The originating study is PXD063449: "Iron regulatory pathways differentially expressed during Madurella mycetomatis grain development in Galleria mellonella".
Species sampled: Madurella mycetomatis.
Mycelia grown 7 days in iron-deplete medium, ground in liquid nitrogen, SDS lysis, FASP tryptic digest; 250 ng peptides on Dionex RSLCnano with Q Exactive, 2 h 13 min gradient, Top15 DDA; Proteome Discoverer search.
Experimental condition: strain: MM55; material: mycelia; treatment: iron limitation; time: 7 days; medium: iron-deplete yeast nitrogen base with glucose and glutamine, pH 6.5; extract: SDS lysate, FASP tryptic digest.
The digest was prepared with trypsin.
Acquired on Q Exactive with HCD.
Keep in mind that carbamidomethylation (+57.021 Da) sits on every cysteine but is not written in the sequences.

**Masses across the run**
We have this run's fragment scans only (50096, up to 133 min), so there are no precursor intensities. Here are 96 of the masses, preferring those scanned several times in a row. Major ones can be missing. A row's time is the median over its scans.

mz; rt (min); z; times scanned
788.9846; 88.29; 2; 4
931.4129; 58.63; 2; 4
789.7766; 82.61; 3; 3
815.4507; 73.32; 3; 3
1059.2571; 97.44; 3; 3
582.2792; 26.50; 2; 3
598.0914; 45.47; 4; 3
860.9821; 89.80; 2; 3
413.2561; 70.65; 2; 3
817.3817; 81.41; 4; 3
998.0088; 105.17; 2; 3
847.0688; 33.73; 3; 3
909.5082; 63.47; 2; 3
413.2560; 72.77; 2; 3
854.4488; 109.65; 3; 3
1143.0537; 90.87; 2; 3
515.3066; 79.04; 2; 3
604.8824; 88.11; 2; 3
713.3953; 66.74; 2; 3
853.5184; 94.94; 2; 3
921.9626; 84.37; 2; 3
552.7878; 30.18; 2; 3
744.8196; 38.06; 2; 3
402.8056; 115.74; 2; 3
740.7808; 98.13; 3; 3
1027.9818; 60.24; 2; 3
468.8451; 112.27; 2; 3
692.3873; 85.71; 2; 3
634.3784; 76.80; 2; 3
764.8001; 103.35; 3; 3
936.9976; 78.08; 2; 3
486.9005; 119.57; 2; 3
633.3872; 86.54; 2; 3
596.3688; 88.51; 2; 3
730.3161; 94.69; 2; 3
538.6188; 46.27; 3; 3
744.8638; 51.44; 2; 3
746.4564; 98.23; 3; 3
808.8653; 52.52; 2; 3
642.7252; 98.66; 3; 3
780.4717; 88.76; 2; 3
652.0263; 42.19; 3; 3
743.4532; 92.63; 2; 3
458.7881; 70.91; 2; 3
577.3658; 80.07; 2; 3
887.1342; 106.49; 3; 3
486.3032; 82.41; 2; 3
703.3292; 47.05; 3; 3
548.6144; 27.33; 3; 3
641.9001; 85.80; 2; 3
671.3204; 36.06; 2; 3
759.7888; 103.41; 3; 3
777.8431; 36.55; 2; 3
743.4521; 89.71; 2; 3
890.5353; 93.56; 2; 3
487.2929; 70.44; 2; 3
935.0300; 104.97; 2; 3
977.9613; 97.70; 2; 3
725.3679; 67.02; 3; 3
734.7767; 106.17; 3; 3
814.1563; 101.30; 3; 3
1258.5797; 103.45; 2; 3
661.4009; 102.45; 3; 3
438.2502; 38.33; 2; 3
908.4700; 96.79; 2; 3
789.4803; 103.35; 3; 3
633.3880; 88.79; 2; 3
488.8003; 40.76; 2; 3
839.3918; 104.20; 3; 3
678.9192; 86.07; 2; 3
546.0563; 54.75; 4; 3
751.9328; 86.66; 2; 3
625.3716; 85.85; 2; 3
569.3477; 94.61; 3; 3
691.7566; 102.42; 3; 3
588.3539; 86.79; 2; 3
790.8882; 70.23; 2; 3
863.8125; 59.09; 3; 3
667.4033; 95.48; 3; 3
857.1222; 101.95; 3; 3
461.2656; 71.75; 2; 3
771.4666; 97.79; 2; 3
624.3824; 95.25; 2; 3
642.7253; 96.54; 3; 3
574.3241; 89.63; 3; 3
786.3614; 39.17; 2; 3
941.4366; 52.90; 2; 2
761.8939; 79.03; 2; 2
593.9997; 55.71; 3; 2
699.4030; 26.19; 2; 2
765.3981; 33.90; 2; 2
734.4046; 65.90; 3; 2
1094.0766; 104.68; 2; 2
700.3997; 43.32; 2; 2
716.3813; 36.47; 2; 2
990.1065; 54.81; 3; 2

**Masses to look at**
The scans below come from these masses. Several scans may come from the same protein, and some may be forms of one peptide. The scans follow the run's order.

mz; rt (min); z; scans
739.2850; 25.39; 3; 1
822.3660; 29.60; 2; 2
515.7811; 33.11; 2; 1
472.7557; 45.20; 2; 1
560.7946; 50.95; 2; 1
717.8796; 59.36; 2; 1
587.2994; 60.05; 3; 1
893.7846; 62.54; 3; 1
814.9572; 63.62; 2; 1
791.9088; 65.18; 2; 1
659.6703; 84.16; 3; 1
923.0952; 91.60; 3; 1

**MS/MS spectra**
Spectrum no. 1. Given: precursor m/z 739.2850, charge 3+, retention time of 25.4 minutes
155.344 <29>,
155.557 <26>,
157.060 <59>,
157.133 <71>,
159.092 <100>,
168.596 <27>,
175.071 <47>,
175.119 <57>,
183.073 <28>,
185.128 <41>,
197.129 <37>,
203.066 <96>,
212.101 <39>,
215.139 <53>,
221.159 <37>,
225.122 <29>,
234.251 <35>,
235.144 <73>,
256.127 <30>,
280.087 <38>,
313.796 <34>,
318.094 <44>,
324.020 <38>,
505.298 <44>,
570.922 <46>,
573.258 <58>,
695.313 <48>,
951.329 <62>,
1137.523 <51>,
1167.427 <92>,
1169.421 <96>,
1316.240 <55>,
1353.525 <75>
Peaks accounted for: 175.119: y1 +R, 573.258: y4 +THC, 1167.427: y9, 1353.525: y10 +W, 203.066: b2 +SD, 318.094: b3 +D, 175.071: a2, 159.092: W immonium
Peptide call: SDDSTTQGAWSECSMTHCR
Confidence: good, 90%
Source protein: E3 ubiquitin-protein ligase itt1 (MMYC01_200468, A0A175WH98)

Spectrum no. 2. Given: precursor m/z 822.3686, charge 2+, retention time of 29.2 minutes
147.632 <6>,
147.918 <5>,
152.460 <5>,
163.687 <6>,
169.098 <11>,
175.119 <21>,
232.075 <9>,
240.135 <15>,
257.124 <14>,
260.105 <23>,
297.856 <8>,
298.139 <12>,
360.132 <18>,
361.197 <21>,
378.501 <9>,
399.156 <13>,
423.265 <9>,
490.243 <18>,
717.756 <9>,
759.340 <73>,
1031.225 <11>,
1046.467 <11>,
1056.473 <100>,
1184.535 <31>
Peaks accounted for: 175.119: y1 +R, 361.197: y2 +W, 490.243: y3 +E, 759.340: y6 +PGD, 1056.473: y9 +PAE, 1184.535: y11 +GA, 260.105: b2 +VC, 169.098: int AP, 232.075: int CA, 240.135: int APA, 257.124: int AQG, 298.139: int PAE, 360.132: int CAQ
Peptide call: VCAQGAPAEPGDEWR at M+1
Confidence: firm, 99%
Source protein: E3 ubiquitin-protein ligase itt1 (MMYC01_200468, A0A175WH98)

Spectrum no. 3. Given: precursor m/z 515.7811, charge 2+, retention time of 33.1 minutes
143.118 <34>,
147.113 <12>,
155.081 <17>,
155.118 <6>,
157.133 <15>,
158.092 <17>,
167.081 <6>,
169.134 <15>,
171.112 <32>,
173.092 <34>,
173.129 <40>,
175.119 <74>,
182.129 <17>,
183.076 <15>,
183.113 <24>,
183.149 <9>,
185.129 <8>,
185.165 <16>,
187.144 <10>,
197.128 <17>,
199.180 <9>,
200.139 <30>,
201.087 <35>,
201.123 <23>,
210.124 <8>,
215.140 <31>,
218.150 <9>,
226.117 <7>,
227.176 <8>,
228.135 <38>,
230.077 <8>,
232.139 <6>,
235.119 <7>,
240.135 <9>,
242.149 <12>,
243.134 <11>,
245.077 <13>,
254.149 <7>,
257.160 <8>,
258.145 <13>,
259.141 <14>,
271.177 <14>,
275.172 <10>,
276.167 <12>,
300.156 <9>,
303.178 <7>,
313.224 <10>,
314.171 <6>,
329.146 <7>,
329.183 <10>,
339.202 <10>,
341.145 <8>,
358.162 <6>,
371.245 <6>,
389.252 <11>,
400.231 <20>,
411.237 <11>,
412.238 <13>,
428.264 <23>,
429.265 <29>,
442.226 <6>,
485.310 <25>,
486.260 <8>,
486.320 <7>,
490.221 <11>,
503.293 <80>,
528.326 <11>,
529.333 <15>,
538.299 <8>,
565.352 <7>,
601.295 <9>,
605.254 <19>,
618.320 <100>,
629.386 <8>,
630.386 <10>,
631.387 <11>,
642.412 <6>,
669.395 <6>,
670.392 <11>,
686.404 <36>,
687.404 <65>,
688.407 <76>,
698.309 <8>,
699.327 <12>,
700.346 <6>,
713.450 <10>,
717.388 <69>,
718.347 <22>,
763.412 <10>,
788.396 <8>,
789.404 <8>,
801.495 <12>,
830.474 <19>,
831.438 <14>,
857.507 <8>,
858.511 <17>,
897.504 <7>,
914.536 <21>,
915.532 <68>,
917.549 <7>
Peaks accounted for: 175.119: y1 +R, 276.167: y2 +T, 389.252: y3 +L, 503.293: y4 +N, 618.320: y5 +D, 717.388: y6 +V, 830.474: y7 +L, 201.087: b2 +EA, 314.171: b3 +L, 158.092: y1-NH3, 259.141: y2-NH3, 601.295: y5-NH3, 183.076: b2-H2O, 173.092: a2, 329.146: int VDN, 329.183: int NLT, 442.226: int LVDN
Peptide call: EALVDNLTR
Confidence: firm, 99%
Source protein: E3 ubiquitin-protein ligase itt1 (MMYC01_200468, A0A175WH98)

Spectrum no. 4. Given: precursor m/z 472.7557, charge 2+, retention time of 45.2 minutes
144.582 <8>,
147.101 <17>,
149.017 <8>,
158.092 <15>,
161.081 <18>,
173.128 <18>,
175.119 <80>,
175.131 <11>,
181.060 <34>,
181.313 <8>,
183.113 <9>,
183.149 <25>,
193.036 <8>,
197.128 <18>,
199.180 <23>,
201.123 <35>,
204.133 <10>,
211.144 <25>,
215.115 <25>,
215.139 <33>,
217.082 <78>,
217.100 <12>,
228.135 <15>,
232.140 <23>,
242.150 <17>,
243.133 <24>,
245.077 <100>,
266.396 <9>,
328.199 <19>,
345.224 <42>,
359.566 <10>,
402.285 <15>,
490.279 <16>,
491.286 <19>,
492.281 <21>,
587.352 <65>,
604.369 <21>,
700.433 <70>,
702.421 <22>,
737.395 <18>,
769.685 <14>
Peaks accounted for: 175.119: y1 +R, 232.140: y2 +G, 345.224: y3 +I, 587.352: y5 +LE, 700.433: y6 +L, 245.077: b2 +DE, 158.092: y1-NH3, 215.115: y2-NH3, 328.199: y3-NH3, 217.082: a2, 215.139: int EL-CO, 243.133: int EL
Peptide call: DELLEIGR
Confidence: fair, 75%
Source protein: E3 ubiquitin-protein ligase itt1 (MMYC01_200468, A0A175WH98), if the peptide is right

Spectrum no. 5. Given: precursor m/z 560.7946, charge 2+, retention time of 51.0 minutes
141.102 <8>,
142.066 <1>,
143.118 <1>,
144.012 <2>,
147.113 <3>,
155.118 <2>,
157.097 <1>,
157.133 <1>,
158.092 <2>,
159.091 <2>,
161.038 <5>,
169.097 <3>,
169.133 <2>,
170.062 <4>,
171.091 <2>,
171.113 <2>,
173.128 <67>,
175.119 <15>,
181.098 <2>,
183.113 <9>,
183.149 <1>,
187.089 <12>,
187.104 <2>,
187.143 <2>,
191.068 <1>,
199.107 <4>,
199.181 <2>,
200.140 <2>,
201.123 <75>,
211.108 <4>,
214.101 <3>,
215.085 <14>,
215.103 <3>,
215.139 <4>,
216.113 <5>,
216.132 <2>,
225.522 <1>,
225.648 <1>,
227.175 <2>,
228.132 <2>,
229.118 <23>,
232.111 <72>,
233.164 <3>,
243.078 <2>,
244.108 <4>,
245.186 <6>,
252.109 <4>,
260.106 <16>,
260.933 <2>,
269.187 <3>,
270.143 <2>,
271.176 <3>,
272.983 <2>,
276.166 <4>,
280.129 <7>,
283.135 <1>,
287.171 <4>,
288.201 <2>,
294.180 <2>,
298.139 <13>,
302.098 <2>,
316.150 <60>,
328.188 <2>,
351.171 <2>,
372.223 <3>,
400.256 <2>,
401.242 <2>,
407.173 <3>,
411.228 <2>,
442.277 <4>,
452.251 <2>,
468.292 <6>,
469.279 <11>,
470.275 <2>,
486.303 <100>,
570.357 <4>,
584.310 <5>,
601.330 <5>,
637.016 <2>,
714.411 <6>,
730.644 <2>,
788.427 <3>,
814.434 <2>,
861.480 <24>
Peaks accounted for: 175.119: y1 +R, 288.201: y2 +L, 486.303: y4 +PT, 601.330: y5 +D, 714.411: y6 +L, 861.480: y7 +F, 260.106: b2 +CV, 407.173: b3 +F, 158.092: y1-NH3, 271.176: y2-NH3, 372.223: y3-NH3, 468.292: y4-H2O, 469.279: y4-NH3, 232.111: a2
Peptide call: CVFLDPTLR
Confidence: firm, 99%
Source protein: E3 ubiquitin-protein ligase itt1 (MMYC01_200468, A0A175WH98)

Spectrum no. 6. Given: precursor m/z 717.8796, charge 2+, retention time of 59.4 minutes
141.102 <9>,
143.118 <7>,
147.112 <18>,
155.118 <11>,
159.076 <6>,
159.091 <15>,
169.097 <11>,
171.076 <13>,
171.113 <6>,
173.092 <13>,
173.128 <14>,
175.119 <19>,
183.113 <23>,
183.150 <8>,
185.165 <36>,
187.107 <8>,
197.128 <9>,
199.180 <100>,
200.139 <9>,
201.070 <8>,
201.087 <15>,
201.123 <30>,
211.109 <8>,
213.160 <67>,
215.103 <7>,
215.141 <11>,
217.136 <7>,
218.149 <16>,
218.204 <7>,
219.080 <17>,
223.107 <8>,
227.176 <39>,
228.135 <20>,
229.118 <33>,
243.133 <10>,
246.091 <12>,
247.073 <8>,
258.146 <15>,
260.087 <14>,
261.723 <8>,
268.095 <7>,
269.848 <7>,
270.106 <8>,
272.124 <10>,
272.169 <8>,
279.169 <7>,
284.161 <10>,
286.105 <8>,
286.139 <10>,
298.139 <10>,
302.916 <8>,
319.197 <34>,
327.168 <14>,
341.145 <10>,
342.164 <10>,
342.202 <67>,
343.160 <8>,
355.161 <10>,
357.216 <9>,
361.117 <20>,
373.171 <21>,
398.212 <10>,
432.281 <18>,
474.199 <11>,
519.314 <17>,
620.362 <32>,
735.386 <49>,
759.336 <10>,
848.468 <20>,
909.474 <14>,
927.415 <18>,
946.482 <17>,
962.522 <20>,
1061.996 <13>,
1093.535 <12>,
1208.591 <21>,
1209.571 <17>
Peaks accounted for: 147.112: y1 +K, 218.149: y2 +A, 319.197: y3 +T, 432.281: y4 +L, 519.314: y5 +S, 620.362: y6 +T, 735.386: y7 +D, 848.468: y8 +L, 962.522: y9 +N, 1208.591: y11 +DM, 227.176: b2 +LL, 342.202: b3 +D, 200.139: y2-H2O, 201.123: y2-NH3, 199.180: a2, 343.160: int NLD, 361.117: int DMN, 474.199: int LDMN
Peptide call: LLDMNLDTSLTAK
Confidence: firm, 99%
Source protein: E3 ubiquitin-protein ligase itt1 (MMYC01_200468, A0A175WH98)

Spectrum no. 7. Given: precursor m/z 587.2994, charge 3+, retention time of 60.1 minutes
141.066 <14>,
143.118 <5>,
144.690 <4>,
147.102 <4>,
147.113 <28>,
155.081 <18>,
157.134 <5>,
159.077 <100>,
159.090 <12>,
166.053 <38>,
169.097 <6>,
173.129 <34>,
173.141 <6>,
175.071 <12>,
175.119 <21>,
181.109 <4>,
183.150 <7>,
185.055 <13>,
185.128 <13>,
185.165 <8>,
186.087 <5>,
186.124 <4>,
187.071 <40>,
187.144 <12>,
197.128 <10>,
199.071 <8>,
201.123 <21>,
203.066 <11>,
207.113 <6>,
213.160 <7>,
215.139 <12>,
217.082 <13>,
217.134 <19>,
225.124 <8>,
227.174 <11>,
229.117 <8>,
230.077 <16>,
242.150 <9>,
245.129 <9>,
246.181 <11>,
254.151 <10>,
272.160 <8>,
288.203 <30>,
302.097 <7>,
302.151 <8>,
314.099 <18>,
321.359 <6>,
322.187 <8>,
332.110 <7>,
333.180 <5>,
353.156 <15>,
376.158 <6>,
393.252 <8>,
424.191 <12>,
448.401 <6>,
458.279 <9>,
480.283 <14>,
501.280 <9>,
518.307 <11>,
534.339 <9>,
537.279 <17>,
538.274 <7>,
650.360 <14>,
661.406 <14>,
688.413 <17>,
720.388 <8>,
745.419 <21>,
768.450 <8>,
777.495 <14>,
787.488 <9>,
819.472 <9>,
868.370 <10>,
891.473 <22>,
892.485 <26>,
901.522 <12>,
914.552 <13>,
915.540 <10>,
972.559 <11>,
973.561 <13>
Peaks accounted for: 147.113: y1 +K, 246.181: y2 +V, 393.252: y3 +F, 197.128: y3++, 480.283: y4 +S, 777.495: y7 +ALL, 914.552: y8 +H, 187.071: b2 +DA, 302.097: b3 +D, 159.077: a2, 314.099: int DSE-H2O, 322.187: int HAL, 332.110: int DSE, 353.156: int SQH, 424.191: int SQHA
Peptide call: DADSEISQHALLSFVK
Confidence: firm, 99%
Source protein: E3 ubiquitin-protein ligase itt1 (MMYC01_200468, A0A175WH98)
Further peaks fit a co-eluting peptide: SLAGGVGIPFVR/2 at m/z 586.84, with 175.119: y1, 201.123: b2, 272.160: b3, 518.307: y4, 688.413: y6, 787.488: y7, 901.522: y9, 972.559: y10

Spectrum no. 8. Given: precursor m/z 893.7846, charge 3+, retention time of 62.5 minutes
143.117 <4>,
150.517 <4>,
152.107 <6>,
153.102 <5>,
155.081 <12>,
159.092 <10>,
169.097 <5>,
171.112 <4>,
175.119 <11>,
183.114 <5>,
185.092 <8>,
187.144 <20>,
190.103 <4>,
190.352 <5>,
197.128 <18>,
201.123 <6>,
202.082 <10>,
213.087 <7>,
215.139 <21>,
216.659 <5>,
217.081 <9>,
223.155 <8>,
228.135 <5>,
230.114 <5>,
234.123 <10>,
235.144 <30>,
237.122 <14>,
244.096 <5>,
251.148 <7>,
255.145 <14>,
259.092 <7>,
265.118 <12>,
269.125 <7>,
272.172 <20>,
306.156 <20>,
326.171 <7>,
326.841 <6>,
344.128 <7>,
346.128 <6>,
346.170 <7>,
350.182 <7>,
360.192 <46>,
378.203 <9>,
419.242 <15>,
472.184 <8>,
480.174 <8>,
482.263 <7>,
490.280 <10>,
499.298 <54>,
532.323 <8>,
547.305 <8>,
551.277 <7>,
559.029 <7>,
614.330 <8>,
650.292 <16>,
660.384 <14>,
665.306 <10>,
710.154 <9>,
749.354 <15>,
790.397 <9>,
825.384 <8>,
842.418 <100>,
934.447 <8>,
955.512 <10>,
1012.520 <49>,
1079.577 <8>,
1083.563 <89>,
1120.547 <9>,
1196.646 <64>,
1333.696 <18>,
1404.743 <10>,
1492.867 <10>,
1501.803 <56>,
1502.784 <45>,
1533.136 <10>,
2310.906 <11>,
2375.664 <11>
Peaks accounted for: 175.119: y1 +R, 272.172: y2 +P, 499.298: y4 +QV, 614.330: y5 +D, 842.418: y7 +PM, 955.512: y8 +I, 1012.520: y9 +G, 1083.563: y10 +A, 1196.646: y11 +I, 1333.696: y12 +H, 1404.743: y13 +A, 1501.803: y14 +P, 215.139: b2 +LT, 378.203: b3 +Y, 255.145: y2-NH3, 825.384: y7-NH3, 197.128: b2-H2O, 360.192: b3-H2O, 187.144: a2, 143.117: int GI-CO, 169.097: int PA, 171.112: int GI, 202.082: int NS, 217.081: int SE, 223.155: int HI-CO, 228.135: int QV, 237.122: int TY-CO, 251.148: int HI, 259.092: int EE, 265.118: int TY, 306.156: int PAH, 344.128: int PMD, 419.242: int LPAH, 472.184: int PMDQ, 490.280: int PAHIA
Peptide call: LTYVNSEEELPAHIAGIPMDQVPR
Confidence: firm, 99%
Source protein: E3 ubiquitin-protein ligase itt1 (MMYC01_200468, A0A175WH98)

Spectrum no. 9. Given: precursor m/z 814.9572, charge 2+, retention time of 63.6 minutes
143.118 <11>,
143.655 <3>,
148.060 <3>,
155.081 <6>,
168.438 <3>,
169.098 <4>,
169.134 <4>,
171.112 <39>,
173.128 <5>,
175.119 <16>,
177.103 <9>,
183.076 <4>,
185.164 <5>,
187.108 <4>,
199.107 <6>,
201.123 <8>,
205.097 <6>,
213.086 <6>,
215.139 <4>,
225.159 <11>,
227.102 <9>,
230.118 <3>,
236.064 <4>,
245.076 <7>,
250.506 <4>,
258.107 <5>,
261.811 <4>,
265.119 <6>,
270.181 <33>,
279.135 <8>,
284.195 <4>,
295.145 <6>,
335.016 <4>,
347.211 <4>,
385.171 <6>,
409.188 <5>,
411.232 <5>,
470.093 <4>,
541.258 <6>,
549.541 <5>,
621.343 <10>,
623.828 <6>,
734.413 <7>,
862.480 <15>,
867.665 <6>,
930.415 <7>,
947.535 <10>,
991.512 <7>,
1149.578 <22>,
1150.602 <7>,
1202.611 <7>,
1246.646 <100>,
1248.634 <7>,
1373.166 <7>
Peaks accounted for: 175.119: y1 +R, 621.343: y5, 734.413: y6 +L, 862.480: y7 +Q, 991.512: y8 +E, 1149.578: y10 +GT, 1246.646: y11 +P, 623.828: y11++, 171.112: b2 +VA, 270.181: b3 +V, 143.118: a2, 155.081: int PG, 215.139: int LT, 258.107: int EQ, 284.195: int AVL, 385.171: int PGTE
Peptide call: VAVLPGTEQLTLTMR
Confidence: firm, 99%
Source protein: E3 ubiquitin-protein ligase itt1 (MMYC01_200468, A0A175WH98)

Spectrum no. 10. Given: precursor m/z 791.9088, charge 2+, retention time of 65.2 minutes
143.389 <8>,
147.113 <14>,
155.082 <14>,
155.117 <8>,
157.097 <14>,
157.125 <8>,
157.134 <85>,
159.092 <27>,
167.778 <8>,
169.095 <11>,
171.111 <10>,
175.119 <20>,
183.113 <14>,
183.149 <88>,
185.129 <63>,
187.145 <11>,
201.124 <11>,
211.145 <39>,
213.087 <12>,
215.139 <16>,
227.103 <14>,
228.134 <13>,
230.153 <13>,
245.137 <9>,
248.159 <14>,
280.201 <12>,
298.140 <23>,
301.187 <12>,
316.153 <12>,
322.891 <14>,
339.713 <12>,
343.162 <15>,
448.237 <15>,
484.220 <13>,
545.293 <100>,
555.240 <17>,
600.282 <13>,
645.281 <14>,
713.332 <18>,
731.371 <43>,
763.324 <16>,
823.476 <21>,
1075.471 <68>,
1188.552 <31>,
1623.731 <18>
Peaks accounted for: 147.113: y1 +K, 248.159: y2 +T, 448.237: y4 +EA, 545.293: y5 +P, 731.371: y6 +W, 1075.471: y10, 1188.552: y11 +L, 185.129: b2 +AI, 230.153: y2-H2O, 301.187: y3-H2O, 280.201: b3-H2O, 157.134: a2, 171.111: int LG, 183.149: int LP-CO, 211.145: int LP, 227.103: int PE, 228.134: int LGG, 298.140: int PEA, 343.162: int LGGD, 484.220: int WPEA, 555.240: int PLGGDD, 159.092: W immonium
Peptide call: AILPLGGDDWPEATK
Confidence: firm, 99%
Source protein: E3 ubiquitin-protein ligase itt1 (MMYC01_200468, A0A175WH98)

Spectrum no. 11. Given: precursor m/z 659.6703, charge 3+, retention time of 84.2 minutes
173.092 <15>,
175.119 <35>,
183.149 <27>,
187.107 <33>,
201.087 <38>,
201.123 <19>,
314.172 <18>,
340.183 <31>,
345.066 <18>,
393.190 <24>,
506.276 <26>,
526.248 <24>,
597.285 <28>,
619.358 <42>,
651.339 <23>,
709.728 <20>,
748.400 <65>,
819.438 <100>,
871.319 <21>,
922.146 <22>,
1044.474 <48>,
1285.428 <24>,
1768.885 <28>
Peaks accounted for: 175.119: y1 +R, 393.190: y3 +SM, 506.276: y4 +L, 619.358: y5 +L, 748.400: y6 +E, 819.438: y7 +A, 1044.474: b10, 173.092: int AE-CO, 201.087: int AE, 201.123: int LS, 314.172: int IAE, 340.183: int PLE, 526.248: int PLEDA, 597.285: int PLEDAA
Peptide call: MGMKPLEDAAIAELLSMR at M+1
Confidence: good, 90%
Source protein: E3 ubiquitin-protein ligase itt1 (MMYC01_200468, A0A175WH98)

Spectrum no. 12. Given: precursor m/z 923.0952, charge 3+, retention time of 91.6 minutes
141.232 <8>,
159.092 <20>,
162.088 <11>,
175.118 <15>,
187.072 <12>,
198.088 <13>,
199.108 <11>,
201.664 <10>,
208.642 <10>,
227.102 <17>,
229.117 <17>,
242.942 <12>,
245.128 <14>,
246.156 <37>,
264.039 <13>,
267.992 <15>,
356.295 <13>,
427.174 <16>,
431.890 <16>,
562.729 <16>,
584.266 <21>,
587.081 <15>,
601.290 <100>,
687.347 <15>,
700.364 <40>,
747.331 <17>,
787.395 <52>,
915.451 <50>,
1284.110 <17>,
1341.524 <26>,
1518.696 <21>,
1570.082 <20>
Peaks accounted for: 175.118: y1 +R, 246.156: y2 +A, 601.290: y5 +PEE, 700.364: y6 +V, 787.395: y7 +S, 915.451: y8 +Q, 1341.524: b11, 584.266: y5-NH3, 187.072: int GE, 199.108: int PE-CO, 227.102: int PE, 229.117: int EV, 159.092: W immonium
Peptide call: WLEESYDMTGEVVEAIQSVPEEAR
Confidence: good, 90%
Source protein: E3 ubiquitin-protein ligase itt1 (MMYC01_200468, A0A175WH98)

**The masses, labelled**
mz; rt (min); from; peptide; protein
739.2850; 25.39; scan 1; SDDSTTQGAWSECSMTHCR; E3 ubiquitin-protein ligase itt1 (A0A175WH98)
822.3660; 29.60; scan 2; VCAQGAPAEPGDEWR at M+1; E3 ubiquitin-protein ligase itt1 (A0A175WH98)
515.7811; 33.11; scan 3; EALVDNLTR; E3 ubiquitin-protein ligase itt1 (A0A175WH98)
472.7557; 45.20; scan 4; DELLEIGR (uncertain); E3 ubiquitin-protein ligase itt1 (A0A175WH98), if the peptide is right
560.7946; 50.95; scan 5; CVFLDPTLR; E3 ubiquitin-protein ligase itt1 (A0A175WH98)
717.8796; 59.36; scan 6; LLDMNLDTSLTAK; E3 ubiquitin-protein ligase itt1 (A0A175WH98)
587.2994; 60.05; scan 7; DADSEISQHALLSFVK; E3 ubiquitin-protein ligase itt1 (A0A175WH98)
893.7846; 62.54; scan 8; LTYVNSEEELPAHIAGIPMDQVPR; E3 ubiquitin-protein ligase itt1 (A0A175WH98)
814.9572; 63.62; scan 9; VAVLPGTEQLTLTMR; E3 ubiquitin-protein ligase itt1 (A0A175WH98)
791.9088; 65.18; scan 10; AILPLGGDDWPEATK; E3 ubiquitin-protein ligase itt1 (A0A175WH98)
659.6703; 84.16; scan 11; MGMKPLEDAAIAELLSMR at M+1; E3 ubiquitin-protein ligase itt1 (A0A175WH98)
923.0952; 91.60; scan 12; WLEESYDMTGEVVEAIQSVPEEAR; E3 ubiquitin-protein ligase itt1 (A0A175WH98)

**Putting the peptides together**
- Scans 1, 2, 3, 5, 6, 7, 8, 9, 10, 11 and 12: 11 peptides of E3 ubiquitin-protein ligase itt1 (MMYC01_200468, A0A175WH98). These scans cover residues 73-103, 282-290, 389-412, 415-423, 467-490, 533-550, 611-623, 686-704, 840-854 and 984-998 of its 1089 residues. Scan 4 may belong here too.